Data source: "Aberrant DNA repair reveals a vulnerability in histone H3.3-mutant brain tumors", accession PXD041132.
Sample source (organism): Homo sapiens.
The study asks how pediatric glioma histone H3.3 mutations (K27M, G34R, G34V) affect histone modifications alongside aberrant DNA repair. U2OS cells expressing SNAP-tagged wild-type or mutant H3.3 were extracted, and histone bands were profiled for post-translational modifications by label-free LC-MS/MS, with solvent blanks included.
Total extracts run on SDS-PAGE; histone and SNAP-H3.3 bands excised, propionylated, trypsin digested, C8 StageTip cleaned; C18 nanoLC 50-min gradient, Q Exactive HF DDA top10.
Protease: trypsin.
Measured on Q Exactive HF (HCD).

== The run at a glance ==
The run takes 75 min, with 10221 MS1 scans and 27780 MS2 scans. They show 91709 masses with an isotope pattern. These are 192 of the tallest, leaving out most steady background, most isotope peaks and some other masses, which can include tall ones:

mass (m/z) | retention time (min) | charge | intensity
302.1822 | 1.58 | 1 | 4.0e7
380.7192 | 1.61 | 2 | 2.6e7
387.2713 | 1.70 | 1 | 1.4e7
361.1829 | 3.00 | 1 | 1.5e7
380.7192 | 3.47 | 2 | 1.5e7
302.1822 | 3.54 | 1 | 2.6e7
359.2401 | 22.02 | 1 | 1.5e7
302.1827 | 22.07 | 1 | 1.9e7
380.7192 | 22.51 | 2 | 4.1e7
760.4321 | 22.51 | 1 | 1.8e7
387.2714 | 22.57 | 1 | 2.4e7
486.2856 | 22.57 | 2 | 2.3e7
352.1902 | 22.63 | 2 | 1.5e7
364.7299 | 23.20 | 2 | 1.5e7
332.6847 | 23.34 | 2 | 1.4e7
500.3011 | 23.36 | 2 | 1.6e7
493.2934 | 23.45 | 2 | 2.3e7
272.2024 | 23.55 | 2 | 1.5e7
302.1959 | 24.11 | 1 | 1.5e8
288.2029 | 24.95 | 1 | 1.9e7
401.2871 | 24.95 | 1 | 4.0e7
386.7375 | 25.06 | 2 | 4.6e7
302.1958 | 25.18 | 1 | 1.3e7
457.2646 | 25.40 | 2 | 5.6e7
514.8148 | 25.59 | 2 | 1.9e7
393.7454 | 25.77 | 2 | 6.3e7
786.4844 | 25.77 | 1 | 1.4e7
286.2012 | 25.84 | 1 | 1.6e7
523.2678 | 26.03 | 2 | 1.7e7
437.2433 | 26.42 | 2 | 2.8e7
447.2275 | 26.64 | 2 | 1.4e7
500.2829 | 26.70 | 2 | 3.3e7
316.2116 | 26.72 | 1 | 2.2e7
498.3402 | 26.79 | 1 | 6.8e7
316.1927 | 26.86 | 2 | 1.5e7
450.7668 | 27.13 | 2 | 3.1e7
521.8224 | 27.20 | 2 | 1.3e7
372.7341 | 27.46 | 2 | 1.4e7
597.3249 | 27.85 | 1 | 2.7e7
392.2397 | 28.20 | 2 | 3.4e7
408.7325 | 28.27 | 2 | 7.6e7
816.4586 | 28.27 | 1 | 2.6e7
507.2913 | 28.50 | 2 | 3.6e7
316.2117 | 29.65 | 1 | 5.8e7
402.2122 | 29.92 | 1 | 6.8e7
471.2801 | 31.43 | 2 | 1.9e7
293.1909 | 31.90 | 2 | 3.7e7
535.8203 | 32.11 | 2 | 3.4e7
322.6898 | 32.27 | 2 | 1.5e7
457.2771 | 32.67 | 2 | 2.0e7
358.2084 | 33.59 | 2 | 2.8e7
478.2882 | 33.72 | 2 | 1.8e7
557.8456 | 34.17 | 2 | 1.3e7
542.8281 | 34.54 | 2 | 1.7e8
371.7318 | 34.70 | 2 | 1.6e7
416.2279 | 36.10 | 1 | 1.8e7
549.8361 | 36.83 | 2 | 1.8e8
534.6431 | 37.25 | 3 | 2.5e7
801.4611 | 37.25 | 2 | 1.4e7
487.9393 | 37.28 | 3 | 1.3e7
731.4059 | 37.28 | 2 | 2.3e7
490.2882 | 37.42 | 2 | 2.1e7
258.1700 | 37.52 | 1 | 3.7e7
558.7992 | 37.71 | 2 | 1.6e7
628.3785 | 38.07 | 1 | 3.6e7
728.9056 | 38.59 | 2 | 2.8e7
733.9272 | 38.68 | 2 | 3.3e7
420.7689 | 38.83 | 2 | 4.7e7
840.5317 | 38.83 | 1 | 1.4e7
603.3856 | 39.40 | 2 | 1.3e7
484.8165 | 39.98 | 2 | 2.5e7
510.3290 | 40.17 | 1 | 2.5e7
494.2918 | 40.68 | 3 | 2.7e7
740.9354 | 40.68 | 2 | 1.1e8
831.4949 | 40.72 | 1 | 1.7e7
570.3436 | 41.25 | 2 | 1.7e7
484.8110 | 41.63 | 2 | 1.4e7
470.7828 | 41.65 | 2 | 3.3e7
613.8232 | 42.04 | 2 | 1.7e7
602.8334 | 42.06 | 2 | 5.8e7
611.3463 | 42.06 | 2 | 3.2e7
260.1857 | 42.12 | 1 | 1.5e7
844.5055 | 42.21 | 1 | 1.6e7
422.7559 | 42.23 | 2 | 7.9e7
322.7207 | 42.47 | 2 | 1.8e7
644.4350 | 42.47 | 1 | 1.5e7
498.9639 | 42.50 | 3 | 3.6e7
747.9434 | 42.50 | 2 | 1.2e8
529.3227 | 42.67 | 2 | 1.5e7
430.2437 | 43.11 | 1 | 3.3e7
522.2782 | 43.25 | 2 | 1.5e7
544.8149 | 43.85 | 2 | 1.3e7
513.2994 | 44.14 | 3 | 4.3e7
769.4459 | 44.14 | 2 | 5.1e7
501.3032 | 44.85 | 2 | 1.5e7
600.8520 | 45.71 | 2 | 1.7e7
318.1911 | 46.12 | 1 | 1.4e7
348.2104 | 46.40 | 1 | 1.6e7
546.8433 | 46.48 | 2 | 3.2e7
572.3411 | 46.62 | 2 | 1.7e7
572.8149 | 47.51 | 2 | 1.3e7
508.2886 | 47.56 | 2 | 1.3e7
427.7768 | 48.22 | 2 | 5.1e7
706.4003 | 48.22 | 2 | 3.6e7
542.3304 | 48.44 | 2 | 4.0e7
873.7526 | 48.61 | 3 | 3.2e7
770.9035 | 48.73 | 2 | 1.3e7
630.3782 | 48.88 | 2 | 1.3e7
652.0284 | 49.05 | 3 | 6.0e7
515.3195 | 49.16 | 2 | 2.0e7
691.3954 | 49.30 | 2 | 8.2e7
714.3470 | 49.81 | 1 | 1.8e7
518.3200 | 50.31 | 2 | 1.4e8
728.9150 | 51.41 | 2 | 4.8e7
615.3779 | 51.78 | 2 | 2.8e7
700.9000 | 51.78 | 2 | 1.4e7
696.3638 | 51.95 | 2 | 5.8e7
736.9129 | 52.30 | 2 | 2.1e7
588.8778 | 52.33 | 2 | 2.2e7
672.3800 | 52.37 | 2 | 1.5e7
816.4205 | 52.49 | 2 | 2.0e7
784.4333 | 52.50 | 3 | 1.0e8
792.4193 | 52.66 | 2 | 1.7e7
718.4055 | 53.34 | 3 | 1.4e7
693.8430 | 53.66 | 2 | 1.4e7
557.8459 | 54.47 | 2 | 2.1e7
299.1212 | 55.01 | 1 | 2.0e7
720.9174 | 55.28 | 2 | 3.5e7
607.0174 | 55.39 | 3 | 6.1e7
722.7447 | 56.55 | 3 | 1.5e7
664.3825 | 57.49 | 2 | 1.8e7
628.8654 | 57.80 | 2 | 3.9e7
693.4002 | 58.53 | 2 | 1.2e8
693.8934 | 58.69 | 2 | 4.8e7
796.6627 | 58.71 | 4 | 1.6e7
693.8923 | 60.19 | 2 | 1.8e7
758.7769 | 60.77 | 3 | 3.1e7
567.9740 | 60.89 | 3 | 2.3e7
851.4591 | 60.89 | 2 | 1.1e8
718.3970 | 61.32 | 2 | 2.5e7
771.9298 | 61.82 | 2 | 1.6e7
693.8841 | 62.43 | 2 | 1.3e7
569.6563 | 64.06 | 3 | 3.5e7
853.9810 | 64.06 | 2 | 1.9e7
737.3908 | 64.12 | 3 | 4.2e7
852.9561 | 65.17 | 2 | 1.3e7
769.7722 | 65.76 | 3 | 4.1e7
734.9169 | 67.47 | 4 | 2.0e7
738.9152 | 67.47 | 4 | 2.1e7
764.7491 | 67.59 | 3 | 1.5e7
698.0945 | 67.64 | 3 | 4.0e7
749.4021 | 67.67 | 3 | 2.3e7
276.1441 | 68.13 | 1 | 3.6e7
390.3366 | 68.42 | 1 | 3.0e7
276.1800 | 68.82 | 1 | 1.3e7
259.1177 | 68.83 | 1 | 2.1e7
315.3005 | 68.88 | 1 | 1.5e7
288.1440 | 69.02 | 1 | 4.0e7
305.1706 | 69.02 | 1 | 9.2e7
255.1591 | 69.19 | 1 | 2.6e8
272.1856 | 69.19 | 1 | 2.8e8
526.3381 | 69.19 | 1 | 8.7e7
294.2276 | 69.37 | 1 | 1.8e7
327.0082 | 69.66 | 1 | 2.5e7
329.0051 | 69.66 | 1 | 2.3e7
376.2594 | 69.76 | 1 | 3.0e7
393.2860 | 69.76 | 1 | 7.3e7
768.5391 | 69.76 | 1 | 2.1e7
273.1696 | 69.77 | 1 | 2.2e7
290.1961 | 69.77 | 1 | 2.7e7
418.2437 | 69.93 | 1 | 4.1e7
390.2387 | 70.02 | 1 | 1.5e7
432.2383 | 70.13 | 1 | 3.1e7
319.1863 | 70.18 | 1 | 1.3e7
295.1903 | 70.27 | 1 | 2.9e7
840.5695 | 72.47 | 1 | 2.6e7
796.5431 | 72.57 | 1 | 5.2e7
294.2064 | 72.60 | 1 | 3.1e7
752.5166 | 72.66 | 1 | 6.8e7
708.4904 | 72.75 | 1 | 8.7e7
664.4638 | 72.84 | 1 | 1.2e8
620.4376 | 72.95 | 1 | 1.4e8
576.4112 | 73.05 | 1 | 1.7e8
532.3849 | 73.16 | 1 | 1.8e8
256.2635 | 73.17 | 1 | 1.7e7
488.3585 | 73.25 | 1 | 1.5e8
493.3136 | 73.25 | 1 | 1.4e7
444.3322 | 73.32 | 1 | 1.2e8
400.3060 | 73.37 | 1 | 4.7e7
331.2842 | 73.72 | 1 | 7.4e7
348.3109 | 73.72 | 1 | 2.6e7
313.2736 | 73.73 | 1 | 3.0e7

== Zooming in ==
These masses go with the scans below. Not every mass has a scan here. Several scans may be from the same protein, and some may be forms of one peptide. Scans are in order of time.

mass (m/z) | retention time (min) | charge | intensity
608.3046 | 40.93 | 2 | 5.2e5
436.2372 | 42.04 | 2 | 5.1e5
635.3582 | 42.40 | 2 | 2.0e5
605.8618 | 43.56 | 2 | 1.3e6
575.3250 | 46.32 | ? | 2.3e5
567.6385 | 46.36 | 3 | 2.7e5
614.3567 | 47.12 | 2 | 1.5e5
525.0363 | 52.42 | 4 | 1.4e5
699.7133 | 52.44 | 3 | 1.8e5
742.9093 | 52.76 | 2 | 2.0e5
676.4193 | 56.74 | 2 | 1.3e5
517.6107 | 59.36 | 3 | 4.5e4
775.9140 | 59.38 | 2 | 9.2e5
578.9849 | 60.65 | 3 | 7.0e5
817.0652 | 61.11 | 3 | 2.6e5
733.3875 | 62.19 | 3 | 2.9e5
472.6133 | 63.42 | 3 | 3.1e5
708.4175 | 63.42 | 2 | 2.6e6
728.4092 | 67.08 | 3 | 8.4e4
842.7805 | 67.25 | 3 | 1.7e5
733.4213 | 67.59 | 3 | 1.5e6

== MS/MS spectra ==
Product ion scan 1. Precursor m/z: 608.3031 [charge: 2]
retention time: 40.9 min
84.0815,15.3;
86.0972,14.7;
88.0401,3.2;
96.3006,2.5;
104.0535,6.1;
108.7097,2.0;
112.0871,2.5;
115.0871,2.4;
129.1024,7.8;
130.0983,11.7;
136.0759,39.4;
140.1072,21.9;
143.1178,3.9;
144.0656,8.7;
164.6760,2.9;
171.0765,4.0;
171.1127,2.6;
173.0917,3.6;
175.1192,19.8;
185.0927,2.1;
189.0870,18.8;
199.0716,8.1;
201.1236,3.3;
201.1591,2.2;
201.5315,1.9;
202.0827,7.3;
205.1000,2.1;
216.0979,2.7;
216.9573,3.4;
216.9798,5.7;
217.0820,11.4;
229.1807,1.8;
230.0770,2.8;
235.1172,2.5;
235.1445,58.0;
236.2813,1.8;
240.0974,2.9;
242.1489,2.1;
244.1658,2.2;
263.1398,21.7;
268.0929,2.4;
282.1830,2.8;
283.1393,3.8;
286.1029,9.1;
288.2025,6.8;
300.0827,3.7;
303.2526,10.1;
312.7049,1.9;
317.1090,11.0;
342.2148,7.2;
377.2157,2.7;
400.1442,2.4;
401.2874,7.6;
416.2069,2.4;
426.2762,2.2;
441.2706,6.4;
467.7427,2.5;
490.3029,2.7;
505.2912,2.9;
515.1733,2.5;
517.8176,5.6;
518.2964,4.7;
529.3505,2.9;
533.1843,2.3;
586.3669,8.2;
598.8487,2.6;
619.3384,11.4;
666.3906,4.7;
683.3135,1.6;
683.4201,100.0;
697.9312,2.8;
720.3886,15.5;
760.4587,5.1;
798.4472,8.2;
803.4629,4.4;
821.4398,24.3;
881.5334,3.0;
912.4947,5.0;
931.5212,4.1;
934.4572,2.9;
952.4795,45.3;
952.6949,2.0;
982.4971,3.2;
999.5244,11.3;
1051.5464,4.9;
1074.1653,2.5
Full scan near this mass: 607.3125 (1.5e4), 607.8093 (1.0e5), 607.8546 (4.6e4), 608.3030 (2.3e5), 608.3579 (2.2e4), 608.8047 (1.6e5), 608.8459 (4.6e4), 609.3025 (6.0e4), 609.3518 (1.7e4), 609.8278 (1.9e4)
Proposed sequence: DTSNDPGQLLR
Estimated confidence: 99%
Fragment assignments: 683.4201 (y6); 175.1192 (y1); 189.0870 (a2); 86.0972 (immonium L/I); 217.0820 (b2); 999.5244 (y9); 317.1090 (int. SND); 286.1029 (b3-H2O); 586.3669 (y5); 798.4472 (y7); 199.0716 (b2-H2O); 401.2874 (y3); 342.2148 (y6++); 288.2025 (y2); 912.4947 (y8); 666.3906 (y6-NH3); 283.1393 (int. PGQ); 982.4971 (y9-NH3); 88.0401 (a1); 529.3505 (y4); 515.1733 (b5-H2O); 112.0871 (immonium R-NH3); 400.1442 (b4-H2O); 533.1843 (b5)

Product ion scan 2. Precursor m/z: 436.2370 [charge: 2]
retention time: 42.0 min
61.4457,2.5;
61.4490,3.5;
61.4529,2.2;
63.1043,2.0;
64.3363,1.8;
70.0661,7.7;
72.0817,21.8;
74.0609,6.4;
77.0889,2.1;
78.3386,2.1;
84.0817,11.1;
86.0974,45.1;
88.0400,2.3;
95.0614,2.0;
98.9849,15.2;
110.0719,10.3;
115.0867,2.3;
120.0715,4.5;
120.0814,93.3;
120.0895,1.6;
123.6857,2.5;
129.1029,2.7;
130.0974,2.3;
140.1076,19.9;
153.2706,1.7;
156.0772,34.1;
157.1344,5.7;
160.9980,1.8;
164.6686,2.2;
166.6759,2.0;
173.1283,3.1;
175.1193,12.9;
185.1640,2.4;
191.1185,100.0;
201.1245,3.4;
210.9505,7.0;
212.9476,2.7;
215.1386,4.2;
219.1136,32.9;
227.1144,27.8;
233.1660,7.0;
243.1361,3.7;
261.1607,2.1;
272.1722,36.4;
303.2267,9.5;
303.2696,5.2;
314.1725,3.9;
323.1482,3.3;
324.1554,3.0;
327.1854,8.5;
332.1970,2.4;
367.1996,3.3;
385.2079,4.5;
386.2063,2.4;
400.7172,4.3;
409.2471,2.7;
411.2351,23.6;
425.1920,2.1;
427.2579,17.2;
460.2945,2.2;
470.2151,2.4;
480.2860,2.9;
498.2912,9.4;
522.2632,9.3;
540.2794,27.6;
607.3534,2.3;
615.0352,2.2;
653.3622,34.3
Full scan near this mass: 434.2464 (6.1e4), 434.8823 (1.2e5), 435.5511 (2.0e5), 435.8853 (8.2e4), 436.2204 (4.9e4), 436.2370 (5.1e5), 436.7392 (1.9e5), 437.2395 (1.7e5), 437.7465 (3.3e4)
Proposed sequence: AFLEK[+56.0262]AH
Estimated confidence: 90%
Fragment assignments: 191.1185 (a2); 120.0814 (immonium F); 86.0974 (immonium L/I); 653.3622 (y5); 156.0772 (y1); 219.1136 (b2); 227.1144 (y2); 540.2794 (y4); 411.2351 (y3); 427.2579 (int. LEK[+56.0262]); 110.0719 (immonium H); 498.2912 (int. LEK[+56.0262]A); 522.2632 (y4-H2O); 327.1854 (y5++); 233.1660 (int. FL-CO); 385.2079 (int. EK[+56.0262]A); 400.7172 (y6++); 215.1386 (int. LE-CO); 314.1725 (int. EK[+56.0262]); 243.1361 (int. LE); 367.1996 (int. EK[+56.0262]A-H2O); 409.2471 (int. LEK[+56.0262]-H2O); 332.1970 (b3); 261.1607 (int. FL)

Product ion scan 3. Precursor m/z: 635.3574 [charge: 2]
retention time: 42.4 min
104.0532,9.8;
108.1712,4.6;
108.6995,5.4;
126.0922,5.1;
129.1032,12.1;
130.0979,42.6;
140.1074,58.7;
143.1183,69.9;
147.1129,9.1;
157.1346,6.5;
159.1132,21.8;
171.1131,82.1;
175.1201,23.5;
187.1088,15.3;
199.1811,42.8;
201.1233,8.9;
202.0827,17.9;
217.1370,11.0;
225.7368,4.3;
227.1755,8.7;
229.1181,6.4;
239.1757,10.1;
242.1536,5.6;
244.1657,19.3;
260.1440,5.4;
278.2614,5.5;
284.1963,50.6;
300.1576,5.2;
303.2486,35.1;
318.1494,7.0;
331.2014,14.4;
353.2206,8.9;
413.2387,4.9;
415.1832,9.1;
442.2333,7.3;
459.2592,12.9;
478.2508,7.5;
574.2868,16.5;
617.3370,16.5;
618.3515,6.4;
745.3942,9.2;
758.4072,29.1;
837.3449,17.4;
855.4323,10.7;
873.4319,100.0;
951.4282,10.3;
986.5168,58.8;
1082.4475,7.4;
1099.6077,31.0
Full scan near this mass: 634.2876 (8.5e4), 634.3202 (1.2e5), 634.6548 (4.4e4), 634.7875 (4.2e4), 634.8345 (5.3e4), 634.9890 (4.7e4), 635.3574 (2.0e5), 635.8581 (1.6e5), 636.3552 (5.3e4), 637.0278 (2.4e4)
Proposed sequence: AVLIDK[+56.0262]DQSPK
Estimated confidence: 90%
Fragment assignments: 873.4319 (y7); 171.1131 (b2); 143.1183 (a2); 986.5168 (y8); 284.1963 (b3); 199.1811 (int. LI-CO); 1099.6077 (y9); 758.4072 (y6); 244.1657 (y2); 574.2868 (y5); 331.2014 (y3); 459.2592 (y4); 129.1032 (y1-H2O); 855.4323 (y7-H2O); 147.1129 (y1); 415.1832 (int. DK[+56.0262]D); 201.1233 (int. ID-CO); 227.1755 (int. LI); 442.2333 (y4-NH3); 229.1181 (int. ID); 300.1576 (int. DK[+56.0262]); 413.2387 (int. IDK[+56.0262])

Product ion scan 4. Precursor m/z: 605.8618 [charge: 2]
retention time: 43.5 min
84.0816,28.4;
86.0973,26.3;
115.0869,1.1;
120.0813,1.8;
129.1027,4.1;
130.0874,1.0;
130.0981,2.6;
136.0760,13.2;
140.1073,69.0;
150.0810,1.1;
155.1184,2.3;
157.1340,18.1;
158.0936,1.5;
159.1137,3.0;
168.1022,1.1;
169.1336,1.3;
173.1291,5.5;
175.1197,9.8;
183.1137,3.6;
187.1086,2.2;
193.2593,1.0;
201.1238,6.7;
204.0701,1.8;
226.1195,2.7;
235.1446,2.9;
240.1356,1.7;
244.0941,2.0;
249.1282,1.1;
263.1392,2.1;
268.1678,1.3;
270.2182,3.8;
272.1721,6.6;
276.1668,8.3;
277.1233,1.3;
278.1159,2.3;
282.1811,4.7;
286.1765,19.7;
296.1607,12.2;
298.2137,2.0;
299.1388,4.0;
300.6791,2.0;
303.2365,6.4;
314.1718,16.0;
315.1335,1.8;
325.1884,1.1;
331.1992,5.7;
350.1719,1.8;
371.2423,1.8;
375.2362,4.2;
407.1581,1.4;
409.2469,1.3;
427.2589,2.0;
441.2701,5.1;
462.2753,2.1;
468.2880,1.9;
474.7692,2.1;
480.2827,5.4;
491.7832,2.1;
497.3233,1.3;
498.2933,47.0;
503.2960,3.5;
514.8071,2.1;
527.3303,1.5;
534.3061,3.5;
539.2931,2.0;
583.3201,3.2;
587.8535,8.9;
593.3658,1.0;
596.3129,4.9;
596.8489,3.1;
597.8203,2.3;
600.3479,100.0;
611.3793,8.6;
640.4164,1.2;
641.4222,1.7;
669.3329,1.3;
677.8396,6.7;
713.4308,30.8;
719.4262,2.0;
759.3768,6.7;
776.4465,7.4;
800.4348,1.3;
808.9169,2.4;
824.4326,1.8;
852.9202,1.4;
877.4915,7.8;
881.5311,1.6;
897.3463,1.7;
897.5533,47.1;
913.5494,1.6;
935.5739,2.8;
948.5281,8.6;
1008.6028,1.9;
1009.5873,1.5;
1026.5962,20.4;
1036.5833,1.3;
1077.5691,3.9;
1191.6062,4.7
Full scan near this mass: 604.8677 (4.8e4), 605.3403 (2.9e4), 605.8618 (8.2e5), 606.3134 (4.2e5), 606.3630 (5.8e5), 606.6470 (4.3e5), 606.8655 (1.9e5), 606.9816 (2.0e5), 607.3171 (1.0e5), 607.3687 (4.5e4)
Proposed sequence: K[+56.0262]EK[+56.0262]LPQVTR
Estimated confidence: 90%
Fragment assignments: 600.3479 (y5); 897.5533 (y7); 498.2933 (b3); 713.4308 (y6); 86.0973 (immonium L/I); 1026.5962 (y8); 286.1765 (a2); 157.1340 (a1); 314.1718 (b2); 296.1607 (b2-H2O); 175.1197 (y1); 611.3793 (b4); 276.1668 (y2); 201.1238 (int. VT); 173.1291 (int. VT-CO); 480.2827 (b3-H2O); 375.2362 (y3); 270.2182 (int. K[+56.0262]L-CO); 183.1137 (int. VT-H2O); 503.2960 (y4); 583.3201 (y5-NH3); 226.1195 (int. PQ); 298.2137 (int. K[+56.0262]L); 427.2589 (int. EK[+56.0262]L); 300.6791 (y5++); 468.2880 (b7++); 158.0936 (y1-NH3); 409.2469 (int. EK[+56.0262]L-H2O); 325.1884 (int. PQV); 593.3658 (b4-H2O)

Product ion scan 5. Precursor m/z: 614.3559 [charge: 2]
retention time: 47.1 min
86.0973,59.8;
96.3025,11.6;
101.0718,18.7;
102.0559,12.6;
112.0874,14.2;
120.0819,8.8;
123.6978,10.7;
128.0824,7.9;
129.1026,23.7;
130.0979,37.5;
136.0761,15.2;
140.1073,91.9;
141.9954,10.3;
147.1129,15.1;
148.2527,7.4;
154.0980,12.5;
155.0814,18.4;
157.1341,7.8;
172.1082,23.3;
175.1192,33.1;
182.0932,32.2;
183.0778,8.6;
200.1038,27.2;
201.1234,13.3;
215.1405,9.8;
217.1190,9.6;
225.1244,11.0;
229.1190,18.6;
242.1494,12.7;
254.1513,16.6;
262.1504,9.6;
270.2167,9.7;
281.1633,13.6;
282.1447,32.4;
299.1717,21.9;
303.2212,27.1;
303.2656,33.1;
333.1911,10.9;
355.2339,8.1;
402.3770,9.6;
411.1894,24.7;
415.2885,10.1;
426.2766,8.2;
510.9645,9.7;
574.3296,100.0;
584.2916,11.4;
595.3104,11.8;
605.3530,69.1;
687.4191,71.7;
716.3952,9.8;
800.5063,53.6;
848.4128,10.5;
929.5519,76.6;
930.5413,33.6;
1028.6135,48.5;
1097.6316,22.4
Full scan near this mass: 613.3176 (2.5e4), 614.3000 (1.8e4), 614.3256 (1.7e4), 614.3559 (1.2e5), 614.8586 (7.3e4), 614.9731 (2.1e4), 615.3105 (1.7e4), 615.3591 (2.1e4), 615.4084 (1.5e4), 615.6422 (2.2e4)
Proposed sequence: QAVELLGK[+56.0262]ASR
Estimated confidence: 90%
Fragment assignments: 574.3296 (y5); 929.5519 (y8); 687.4191 (y6); 605.3530 (precursor-H2O++); 86.0973 (immonium L/I); 800.5063 (y7); 1028.6135 (y9); 175.1192 (y1); 282.1447 (b3-NH3); 182.0932 (b2-H2O); 200.1038 (b2); 411.1894 (b4-NH3); 172.1082 (a2); 299.1717 (b3); 101.0718 (a1); 229.1190 (int. VE); 112.0874 (immonium R-NH3); 281.1633 (b3-H2O); 201.1234 (int. VE-CO); 242.1494 (int. GK[+56.0262]); 102.0559 (immonium E); 333.1911 (y3); 262.1504 (y2); 183.0778 (b2-NH3); 355.2339 (int. LGK[+56.0262])

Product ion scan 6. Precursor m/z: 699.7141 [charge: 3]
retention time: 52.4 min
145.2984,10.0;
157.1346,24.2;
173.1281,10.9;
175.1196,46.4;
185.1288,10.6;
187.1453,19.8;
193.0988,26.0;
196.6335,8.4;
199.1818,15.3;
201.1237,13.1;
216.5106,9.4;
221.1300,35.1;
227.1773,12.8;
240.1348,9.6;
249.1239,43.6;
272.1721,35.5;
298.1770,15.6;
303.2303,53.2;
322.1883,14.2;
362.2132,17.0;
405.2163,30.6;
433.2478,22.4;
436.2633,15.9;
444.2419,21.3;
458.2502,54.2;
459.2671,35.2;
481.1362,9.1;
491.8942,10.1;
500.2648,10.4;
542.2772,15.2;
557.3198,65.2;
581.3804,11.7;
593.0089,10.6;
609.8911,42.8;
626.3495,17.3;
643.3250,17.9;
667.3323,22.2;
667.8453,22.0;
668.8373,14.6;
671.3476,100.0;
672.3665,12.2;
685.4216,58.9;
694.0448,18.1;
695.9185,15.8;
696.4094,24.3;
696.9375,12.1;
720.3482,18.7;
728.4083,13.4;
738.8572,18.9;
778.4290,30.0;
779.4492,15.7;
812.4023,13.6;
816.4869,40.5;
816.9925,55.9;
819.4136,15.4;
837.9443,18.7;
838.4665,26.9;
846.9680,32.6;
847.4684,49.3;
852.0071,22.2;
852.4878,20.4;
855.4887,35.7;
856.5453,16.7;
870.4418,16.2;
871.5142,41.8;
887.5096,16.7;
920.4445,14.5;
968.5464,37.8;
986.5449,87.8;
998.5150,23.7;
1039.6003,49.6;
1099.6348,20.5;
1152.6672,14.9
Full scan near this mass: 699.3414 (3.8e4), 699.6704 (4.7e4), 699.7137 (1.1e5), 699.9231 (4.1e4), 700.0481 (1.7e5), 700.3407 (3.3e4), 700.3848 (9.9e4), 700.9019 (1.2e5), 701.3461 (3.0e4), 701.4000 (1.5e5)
Proposed sequence: GYK[+56.0262]HTLNQIDSVKVWPR
Estimated confidence: 90%
Fragment assignments: 986.5449 (y8); 557.3198 (y4); 685.4216 (y5); 458.2502 (y3); 847.4684 (y14++ M+1); 175.1196 (y1); 871.5142 (y7); 968.5464 (y8-H2O); 272.1721 (y2); 846.9680 (y14++); 405.2163 (b3); 778.4290 (y13++); 193.0988 (a2); 998.5150 (b8); 1099.6348 (y9); 837.9443 (y14-H2O++); 694.0448 (precursor-NH3+++); 643.3250 (b5); 626.3495 (y15+++); 870.4418 (b7); 436.2633 (y7++); 542.2772 (b4)

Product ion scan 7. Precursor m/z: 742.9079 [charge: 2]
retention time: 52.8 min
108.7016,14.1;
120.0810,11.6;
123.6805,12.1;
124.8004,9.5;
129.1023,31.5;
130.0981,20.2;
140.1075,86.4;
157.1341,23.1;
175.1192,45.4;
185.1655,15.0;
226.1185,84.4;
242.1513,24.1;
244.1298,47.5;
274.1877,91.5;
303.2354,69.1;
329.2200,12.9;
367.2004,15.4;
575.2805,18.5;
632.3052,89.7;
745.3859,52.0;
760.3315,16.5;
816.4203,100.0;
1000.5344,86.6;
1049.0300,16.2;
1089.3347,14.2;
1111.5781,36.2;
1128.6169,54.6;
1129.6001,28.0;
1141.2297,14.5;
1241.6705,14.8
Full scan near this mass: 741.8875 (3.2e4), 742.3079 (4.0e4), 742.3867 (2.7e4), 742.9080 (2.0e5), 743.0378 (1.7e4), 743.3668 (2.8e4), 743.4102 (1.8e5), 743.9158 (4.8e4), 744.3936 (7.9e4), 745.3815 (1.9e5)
Proposed sequence: GSVIQK[+56.0262]ALGGEDVR
Estimated confidence: 90%
Fragment assignments: 816.4203 (y8); 274.1877 (y2); 632.3052 (y6); 1000.5344 (y9); 226.1185 (b3-H2O); 1128.6169 (y10); 745.3859 (y7); 244.1298 (b3); 175.1192 (y1); 1111.5781 (y10-NH3); 242.1513 (int. IQ); 575.2805 (y5); 1241.6705 (y11)

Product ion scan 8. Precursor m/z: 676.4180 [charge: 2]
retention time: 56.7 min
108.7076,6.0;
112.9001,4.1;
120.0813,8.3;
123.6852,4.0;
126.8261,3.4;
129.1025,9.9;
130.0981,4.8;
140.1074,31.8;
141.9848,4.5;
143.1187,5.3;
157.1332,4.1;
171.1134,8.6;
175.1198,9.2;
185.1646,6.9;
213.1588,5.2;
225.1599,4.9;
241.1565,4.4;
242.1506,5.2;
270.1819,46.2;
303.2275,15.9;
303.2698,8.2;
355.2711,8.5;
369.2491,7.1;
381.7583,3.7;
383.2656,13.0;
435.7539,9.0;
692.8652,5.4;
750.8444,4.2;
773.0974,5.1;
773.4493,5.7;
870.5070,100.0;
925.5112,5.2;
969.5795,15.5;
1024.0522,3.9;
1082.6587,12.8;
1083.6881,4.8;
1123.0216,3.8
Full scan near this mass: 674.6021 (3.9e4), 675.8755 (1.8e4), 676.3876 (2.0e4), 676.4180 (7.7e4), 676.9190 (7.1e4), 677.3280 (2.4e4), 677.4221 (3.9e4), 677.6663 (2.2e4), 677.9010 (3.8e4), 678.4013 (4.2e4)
Proposed sequence: GLVLVPTK[+56.0262]ELAR
Estimated confidence: 85%
Fragment assignments: 870.5070 (y7); 270.1819 (b3); 969.5795 (y8); 383.2656 (b4); 1082.6587 (y9); 175.1198 (y1); 435.7539 (y7++); 171.1134 (b2); 355.2711 (a4); 185.1646 (int. LV-CO); 773.4493 (y6); 143.1187 (a2); 213.1588 (int. LV)

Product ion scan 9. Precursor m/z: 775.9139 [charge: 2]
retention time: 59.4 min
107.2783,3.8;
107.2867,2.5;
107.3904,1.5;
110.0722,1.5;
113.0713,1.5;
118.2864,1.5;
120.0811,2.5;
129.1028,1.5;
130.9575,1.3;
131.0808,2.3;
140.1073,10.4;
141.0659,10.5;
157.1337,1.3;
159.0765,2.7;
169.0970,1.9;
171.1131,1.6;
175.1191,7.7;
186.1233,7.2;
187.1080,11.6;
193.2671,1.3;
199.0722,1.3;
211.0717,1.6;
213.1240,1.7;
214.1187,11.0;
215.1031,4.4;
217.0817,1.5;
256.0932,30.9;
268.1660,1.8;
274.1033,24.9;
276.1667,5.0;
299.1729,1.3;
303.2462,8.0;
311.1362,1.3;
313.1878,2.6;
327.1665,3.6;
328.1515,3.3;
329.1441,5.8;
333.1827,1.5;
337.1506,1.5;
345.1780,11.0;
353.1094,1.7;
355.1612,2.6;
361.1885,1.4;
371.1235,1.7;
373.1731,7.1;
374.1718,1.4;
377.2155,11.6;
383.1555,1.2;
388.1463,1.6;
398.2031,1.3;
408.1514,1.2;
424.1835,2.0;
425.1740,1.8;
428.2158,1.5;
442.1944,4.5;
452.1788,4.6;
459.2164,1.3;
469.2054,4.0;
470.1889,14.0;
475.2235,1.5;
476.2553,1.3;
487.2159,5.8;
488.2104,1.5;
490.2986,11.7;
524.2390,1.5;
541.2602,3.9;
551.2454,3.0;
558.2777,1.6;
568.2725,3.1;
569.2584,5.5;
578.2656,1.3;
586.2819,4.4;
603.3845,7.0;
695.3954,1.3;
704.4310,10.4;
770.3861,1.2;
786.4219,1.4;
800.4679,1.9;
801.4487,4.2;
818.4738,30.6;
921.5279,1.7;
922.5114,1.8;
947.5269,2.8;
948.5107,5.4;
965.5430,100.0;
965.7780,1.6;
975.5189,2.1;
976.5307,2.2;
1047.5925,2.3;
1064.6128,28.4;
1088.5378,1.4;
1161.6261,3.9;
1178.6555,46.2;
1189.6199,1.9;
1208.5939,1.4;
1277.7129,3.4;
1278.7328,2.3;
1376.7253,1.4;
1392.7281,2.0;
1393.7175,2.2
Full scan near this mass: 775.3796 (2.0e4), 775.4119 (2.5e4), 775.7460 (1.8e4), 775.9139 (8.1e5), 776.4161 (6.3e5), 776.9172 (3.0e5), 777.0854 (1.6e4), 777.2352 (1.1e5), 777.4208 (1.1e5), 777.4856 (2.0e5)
Proposed sequence: GTDVNVFNTILTTR
Estimated confidence: 99%
Fragment assignments: 965.5430 (y8); 1178.6555 (y10); 256.0932 (b3-H2O); 818.4738 (y7); 1064.6128 (y9); 274.1033 (b3); 470.1889 (b5-NH3); 490.2986 (y4); 377.2155 (y3); 187.1080 (int. DV-CO); 345.1780 (a4); 214.1187 (int. VN); 141.0659 (b2-H2O); 704.4310 (y6); 175.1191 (y1); 186.1233 (int. VN-CO); 373.1731 (b4); 603.3845 (y5); 329.1441 (int. DVN); 487.2159 (b5); 569.2584 (b6-NH3); 948.5107 (y8-NH3); 276.1667 (y2); 586.2819 (b6); 215.1031 (int. DV); 801.4487 (y7-NH3); 469.2054 (b5-H2O); 1161.6261 (y10-NH3); 1277.7129 (y11); 568.2725 (b6-H2O); 947.5269 (y8-H2O); 159.0765 (b2); 355.1612 (b4-H2O); 313.1878 (int. VNV); 120.0811 (immonium F); 131.0808 (a2); 1047.5925 (y9-NH3); 800.4679 (y7-H2O); 217.0817 (int. TD); 428.2158 (int. DVNV); 361.1885 (int. NVF); 199.0722 (int. TD-H2O)

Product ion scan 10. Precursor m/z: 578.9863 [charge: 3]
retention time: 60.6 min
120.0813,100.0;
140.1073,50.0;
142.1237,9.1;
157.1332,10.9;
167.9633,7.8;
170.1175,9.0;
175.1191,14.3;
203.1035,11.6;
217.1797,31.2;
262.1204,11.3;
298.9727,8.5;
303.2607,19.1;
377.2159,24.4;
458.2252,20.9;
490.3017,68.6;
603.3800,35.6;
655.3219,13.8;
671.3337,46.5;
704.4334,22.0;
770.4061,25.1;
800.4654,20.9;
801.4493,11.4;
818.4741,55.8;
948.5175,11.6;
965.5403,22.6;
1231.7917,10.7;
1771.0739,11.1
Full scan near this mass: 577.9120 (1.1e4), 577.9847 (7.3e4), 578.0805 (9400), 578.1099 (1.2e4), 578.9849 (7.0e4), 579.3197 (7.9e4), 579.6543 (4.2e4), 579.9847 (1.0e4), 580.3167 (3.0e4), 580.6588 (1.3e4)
Against scan 9, this peptide measures about 184.12 Da heavier. The peaks in common include that scan's y1, y3, y4, y5, y6, y7 and y8. Shifted by that mass: that scan's b3 to 458.2252 (b4 here), b5 to 671.3337 (b6 here), b6 to 770.4061 (b7 here).
Proposed sequence: [+56.0262]-KGTDVNVFNTILTTR
Estimated confidence: 65%
Lower-ranked matches: K[+56.0262]GTDVNVFNTILTTR, probability 20%
Fragment assignments, assuming the first: 120.0813 (immonium F); 490.3017 (y4); 818.4741 (y7); 671.3337 (b6); 603.3800 (y5); 770.4061 (b7); 377.2159 (y3); 965.5403 (y8); 704.4334 (y6); 800.4654 (y7-H2O); 458.2252 (b4); 175.1191 (y1); 948.5175 (y8-NH3); 203.1035 (int. TT); 801.4493 (y7-NH3); 262.1204 (int. FN); 157.1332 (a1)

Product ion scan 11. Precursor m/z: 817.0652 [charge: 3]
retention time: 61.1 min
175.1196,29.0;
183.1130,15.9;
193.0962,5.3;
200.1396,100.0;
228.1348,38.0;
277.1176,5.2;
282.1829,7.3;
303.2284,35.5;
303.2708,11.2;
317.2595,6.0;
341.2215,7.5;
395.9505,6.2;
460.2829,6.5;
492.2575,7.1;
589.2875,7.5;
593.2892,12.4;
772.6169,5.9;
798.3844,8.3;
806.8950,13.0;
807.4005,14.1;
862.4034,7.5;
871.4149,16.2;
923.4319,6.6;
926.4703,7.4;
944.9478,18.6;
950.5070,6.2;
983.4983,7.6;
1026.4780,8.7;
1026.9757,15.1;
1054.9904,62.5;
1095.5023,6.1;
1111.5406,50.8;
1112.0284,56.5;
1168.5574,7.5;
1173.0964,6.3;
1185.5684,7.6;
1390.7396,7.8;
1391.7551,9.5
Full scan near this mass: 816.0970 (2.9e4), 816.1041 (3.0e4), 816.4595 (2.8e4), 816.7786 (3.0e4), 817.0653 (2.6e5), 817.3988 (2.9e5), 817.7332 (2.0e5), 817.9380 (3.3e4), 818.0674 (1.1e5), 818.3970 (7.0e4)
Proposed sequence: NIIGYFEQK[+56.0262]DSDNYRVFER
Estimated confidence: 85%
Fragment assignments: 200.1396 (a2); 1054.9904 (y16++); 1111.5406 (y17++); 228.1348 (b2); 175.1196 (y1); 944.9478 (y14++); 871.4149 (y13++); 1026.9757 (y15++ M+1); 807.4005 (y12++ M+1); 806.8950 (y12++); 593.2892 (y9++); 1026.4780 (y15++); 798.3844 (y12-NH3++); 983.4983 (y7); 1185.5684 (y9); 341.2215 (b3); 862.4034 (y13-H2O++); 492.2575 (y7++); 277.1176 (int. FE)

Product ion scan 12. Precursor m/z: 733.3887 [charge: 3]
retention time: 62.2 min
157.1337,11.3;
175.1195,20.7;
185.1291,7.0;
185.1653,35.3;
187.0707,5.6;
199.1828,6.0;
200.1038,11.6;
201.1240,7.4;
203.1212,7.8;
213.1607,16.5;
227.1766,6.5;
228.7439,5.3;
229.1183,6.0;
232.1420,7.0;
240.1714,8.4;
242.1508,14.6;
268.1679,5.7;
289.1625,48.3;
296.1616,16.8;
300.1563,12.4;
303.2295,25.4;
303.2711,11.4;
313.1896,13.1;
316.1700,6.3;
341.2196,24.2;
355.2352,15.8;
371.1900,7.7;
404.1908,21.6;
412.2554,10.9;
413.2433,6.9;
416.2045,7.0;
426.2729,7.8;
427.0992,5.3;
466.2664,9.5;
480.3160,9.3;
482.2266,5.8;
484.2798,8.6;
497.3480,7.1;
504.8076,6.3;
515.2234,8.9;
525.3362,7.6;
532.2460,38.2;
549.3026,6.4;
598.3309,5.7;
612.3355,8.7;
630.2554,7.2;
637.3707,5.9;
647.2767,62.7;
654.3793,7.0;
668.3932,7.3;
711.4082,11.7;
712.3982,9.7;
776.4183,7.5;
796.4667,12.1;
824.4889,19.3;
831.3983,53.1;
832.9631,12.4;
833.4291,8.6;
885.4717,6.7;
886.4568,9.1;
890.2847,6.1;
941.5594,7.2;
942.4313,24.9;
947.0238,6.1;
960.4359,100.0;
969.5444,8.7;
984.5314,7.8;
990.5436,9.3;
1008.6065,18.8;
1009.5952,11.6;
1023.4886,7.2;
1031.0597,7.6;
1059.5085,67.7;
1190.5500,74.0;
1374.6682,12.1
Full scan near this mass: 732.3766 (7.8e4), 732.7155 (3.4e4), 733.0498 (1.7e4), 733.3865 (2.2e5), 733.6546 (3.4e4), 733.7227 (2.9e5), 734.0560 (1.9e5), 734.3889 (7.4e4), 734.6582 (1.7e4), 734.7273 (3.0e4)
Proposed sequence: VLQALEGLK[+56.0262]MVEK[+56.0262]DQDGGR
Estimated confidence: 90%
Fragment assignments: 960.4359 (y8); 1190.5500 (y10); 1059.5085 (y9); 647.2767 (y6); 831.3983 (y7); 289.1625 (y3); 532.2460 (y5); 185.1653 (a2); 942.4313 (y8-H2O); 341.2196 (b3); 404.1908 (y4); 175.1195 (y1); 824.4889 (b8); 1008.6065 (b9); 213.1607 (b2); 355.2352 (int. GLK[+56.0262]); 242.1508 (int. LQ); 313.1896 (int. LQA); 300.1563 (int. K[+56.0262]D); 1374.6682 (y11); 711.4082 (b7); 200.1038 (int. QA); 157.1337 (int. AL-CO); 412.2554 (b4); 515.2234 (y5-NH3); 484.2798 (int. EGLK[+56.0262]); 426.2729 (int. LQAL); 525.3362 (b5); 201.1240 (int. VE-CO); 630.2554 (y6-NH3); 497.3480 (a5); 416.2045 (y7++); 654.3793 (b6); 232.1420 (y2); 185.1291 (int. AL); 413.2433 (int. VEK[+56.0262]); 504.8076 (b9++); 316.1700 (int. K[+56.0262]M); 229.1183 (int. VE); 187.0707 (int. EG)

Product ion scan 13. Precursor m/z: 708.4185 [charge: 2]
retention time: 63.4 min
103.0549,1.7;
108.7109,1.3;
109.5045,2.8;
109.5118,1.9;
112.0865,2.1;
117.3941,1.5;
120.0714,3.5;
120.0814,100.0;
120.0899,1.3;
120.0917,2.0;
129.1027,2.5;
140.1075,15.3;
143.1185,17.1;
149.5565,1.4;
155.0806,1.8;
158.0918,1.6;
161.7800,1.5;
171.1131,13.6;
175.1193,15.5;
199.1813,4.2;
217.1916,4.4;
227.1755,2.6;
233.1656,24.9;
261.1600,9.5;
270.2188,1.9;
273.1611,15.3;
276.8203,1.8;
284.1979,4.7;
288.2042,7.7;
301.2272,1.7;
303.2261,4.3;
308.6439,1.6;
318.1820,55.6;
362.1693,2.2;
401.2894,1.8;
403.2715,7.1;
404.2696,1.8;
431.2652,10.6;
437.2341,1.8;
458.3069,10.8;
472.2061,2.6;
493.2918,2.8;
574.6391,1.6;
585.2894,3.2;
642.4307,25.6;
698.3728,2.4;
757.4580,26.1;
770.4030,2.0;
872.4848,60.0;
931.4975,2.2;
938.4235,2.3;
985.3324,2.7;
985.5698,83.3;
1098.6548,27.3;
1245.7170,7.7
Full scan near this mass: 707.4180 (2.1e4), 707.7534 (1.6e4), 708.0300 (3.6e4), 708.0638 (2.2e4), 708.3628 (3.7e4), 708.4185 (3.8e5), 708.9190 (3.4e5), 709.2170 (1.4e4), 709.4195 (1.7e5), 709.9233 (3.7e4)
Proposed sequence: GLFIIDDK[+56.0262]GILR
Estimated confidence: 90%
Fragment assignments: 120.0814 (immonium F); 985.5698 (y8); 872.4848 (y7); 318.1820 (b3); 1098.6548 (y9); 757.4580 (y6); 642.4307 (y5); 233.1656 (int. LF-CO); 143.1185 (a2); 175.1193 (y1); 171.1131 (b2); 458.3069 (y4); 431.2652 (b4); 261.1600 (int. LF); 288.2042 (y2); 1245.7170 (y10); 403.2715 (a4); 284.1979 (int. GIL); 199.1813 (int. II-CO); 493.2918 (y8++); 227.1755 (int. II); 472.2061 (int. DDK[+56.0262]G); 112.0865 (immonium R-NH3); 401.2894 (y3); 158.0918 (y1-NH3)

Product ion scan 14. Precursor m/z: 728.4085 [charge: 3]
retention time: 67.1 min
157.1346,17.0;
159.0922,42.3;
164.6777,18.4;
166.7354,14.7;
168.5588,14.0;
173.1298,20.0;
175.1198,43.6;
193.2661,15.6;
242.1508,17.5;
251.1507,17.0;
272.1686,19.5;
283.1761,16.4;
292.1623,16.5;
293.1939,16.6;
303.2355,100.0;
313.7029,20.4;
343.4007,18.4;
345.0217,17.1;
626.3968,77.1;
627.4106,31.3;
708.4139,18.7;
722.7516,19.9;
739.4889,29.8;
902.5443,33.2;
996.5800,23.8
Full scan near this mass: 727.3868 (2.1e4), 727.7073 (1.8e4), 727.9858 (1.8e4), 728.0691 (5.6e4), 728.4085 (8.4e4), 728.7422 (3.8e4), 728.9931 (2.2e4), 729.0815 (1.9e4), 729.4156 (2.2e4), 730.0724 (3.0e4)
Proposed sequence: AGQPLQLLDASWYLPK[+56.0262]LGR as its M+1 isotope
Estimated confidence: 40%
Fragment assignments: 626.3968 (y5); 175.1198 (y1); 159.0922 (immonium W); 902.5443 (y7); 739.4889 (y6); 313.7029 (y5++); 708.4139 (b7)

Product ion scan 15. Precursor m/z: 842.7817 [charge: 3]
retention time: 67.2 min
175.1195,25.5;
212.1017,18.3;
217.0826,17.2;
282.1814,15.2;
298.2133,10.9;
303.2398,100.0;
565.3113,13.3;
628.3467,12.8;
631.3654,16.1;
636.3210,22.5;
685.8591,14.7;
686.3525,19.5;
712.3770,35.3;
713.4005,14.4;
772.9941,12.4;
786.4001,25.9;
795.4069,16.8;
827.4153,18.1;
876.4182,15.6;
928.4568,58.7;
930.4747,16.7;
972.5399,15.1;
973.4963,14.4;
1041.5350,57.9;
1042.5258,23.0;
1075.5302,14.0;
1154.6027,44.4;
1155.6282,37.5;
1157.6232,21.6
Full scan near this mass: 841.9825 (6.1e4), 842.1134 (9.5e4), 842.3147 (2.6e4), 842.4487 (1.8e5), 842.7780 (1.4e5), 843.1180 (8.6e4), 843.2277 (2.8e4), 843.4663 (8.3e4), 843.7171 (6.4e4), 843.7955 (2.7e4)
Proposed sequence: TDLFQRDPK[+56.0262]NVLITDFFGSVR as its M+2 isotope
Estimated confidence: 90%
Fragment assignments: 928.4568 (y8); 1041.5350 (y9); 1154.6027 (y10); 712.3770 (y6); 175.1195 (y1); 636.3210 (b10++); 827.4153 (y7); 217.0826 (b2); 876.4182 (b7); 282.1814 (int. PK[+56.0262]); 685.8591 (b11++); 565.3113 (y5)

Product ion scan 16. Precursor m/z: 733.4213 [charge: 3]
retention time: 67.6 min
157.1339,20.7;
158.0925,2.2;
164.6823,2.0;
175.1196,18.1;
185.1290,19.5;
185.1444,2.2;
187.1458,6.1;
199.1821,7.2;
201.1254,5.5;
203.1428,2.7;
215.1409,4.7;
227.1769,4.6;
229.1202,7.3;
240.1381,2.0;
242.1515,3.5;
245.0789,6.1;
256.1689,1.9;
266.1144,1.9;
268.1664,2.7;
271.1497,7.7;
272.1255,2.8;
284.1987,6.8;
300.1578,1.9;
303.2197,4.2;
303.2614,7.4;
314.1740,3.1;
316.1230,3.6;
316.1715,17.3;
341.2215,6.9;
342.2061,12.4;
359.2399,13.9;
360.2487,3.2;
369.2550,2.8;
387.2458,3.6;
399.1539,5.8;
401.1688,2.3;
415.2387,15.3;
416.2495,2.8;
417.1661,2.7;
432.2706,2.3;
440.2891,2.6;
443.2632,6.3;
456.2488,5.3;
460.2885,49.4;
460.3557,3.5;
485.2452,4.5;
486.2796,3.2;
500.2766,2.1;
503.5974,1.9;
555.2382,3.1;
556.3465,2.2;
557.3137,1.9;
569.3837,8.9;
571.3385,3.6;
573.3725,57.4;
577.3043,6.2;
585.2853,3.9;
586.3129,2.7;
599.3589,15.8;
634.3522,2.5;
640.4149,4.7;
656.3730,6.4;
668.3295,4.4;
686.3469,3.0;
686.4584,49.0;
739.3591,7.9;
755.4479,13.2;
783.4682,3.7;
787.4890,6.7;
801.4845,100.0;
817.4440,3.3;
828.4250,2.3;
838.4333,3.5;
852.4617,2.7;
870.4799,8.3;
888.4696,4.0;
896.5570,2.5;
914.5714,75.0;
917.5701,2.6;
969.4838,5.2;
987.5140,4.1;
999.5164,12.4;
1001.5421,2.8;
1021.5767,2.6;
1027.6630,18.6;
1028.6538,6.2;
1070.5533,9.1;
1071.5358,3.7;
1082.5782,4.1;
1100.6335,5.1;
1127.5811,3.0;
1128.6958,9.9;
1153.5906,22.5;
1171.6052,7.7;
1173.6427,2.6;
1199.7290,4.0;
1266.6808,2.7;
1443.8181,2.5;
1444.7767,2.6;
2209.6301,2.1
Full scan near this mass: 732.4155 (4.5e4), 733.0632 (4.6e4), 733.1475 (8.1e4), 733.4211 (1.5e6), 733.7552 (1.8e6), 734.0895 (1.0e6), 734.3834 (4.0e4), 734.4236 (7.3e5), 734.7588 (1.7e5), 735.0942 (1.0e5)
Proposed sequence: AIMVK[+56.0262]GVDEATIIDILTK[+56.0262]R
Estimated confidence: 90%
Fragment assignments: 801.4845 (y6); 914.5714 (y7); 573.3725 (y4); 460.2885 (y3); 686.4584 (y5); 1153.5906 (b11-H2O); 157.1339 (a2); 185.1290 (b2); 1027.6630 (y8); 175.1196 (y1); 316.1715 (b3); 599.3589 (b5); 415.2387 (b4); 359.2399 (y2); 755.4479 (b7); 999.5164 (b9); 1128.6958 (y9); 1070.5533 (b10); 870.4799 (b8); 1171.6052 (b11); 229.1202 (int. ID); 199.1821 (int. II-CO); 341.2215 (int. VK[+56.0262]G); 284.1987 (int. VK[+56.0262]); 656.3730 (b6); 443.2632 (y3-NH3); 577.3043 (b11-H2O++); 187.1458 (int. TI-CO); 245.0789 (int. DE); 201.1254 (int. ID-CO); 456.2488 (int. K[+56.0262]GVD); 215.1409 (int. TI); 227.1769 (int. II); 1199.7290 (y10); 783.4682 (y6-H2O); 387.2458 (a4); 242.1515 (int. K[+56.0262]G); 272.1255 (int. GVD); 1266.6808 (b12-H2O); 852.4617 (b8-H2O); 586.3129 (b11++); 440.2891 (int. VK[+56.0262]GV); 896.5570 (y7-H2O); 1443.8181 (y12); 401.1688 (int. GVDE); 158.0925 (y1-NH3); 556.3465 (y4-NH3)

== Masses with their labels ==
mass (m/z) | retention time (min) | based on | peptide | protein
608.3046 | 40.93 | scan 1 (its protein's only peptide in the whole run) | DTSNDPGQLLR | OTULIN (rests on one peptide)
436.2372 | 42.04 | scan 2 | AFLEK[+56.0262]AH | ACP1
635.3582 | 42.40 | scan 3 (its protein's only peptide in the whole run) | AVLIDK[+56.0262]DQSPK | HIBCH (rests on one peptide)
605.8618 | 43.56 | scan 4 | K[+56.0262]EK[+56.0262]LPQVTR | ACTL6A
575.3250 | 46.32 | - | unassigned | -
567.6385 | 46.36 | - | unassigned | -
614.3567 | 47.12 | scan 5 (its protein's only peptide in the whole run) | QAVELLGK[+56.0262]ASR | NAPG (rests on one peptide)
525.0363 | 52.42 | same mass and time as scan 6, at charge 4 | GYK[+56.0262]HTLNQIDSVKVWPR | AHSG of Bos taurus, a contaminant
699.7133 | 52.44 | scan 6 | GYK[+56.0262]HTLNQIDSVKVWPR | AHSG of Bos taurus, a contaminant
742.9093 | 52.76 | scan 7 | GSVIQK[+56.0262]ALGGEDVR | AHSG of Bos taurus, a contaminant
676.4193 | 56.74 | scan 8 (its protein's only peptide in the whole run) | GLVLVPTK[+56.0262]ELAR | DDX56 (rests on one peptide)
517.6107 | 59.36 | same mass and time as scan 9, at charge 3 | GTDVNVFNTILTTR | ANXA1
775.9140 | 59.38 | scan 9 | GTDVNVFNTILTTR | ANXA1
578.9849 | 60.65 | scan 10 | [+56.0262]-KGTDVNVFNTILTTR (site uncertain) | ANXA1
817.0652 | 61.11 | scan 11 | NIIGYFEQK[+56.0262]DSDNYRVFER | ERP44
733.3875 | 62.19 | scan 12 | VLQALEGLK[+56.0262]MVEK[+56.0262]DQDGGR | RPS19
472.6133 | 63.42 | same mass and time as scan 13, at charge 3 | GLFIIDDK[+56.0262]GILR | PRDX1 (or a close relative)
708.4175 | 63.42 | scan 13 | GLFIIDDK[+56.0262]GILR | PRDX1 (or a close relative)
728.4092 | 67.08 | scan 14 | AGQPLQLLDASWYLPK[+56.0262]LGR as its M+1 isotope (only a guess) | MPST, if the peptide is right
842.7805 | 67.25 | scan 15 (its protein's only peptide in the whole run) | TDLFQRDPK[+56.0262]NVLITDFFGSVR as its M+2 isotope | PIGK (rests on one peptide)
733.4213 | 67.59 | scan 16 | AIMVK[+56.0262]GVDEATIIDILTK[+56.0262]R | ANXA1

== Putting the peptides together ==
- Scans 6 and 7: 2 peptides of Alpha-2-HS-glycoprotein (AHSG, P12763, Bos taurus), a common contaminant. These scans cover residues 55-71 and 232-245 of its 359 residues.
- Scans 9, 10 and 16: 3 peptides of Annexin A1 (ANXA1, P04083). These scans cover residues 54-72 and 214-228 of its 346 residues.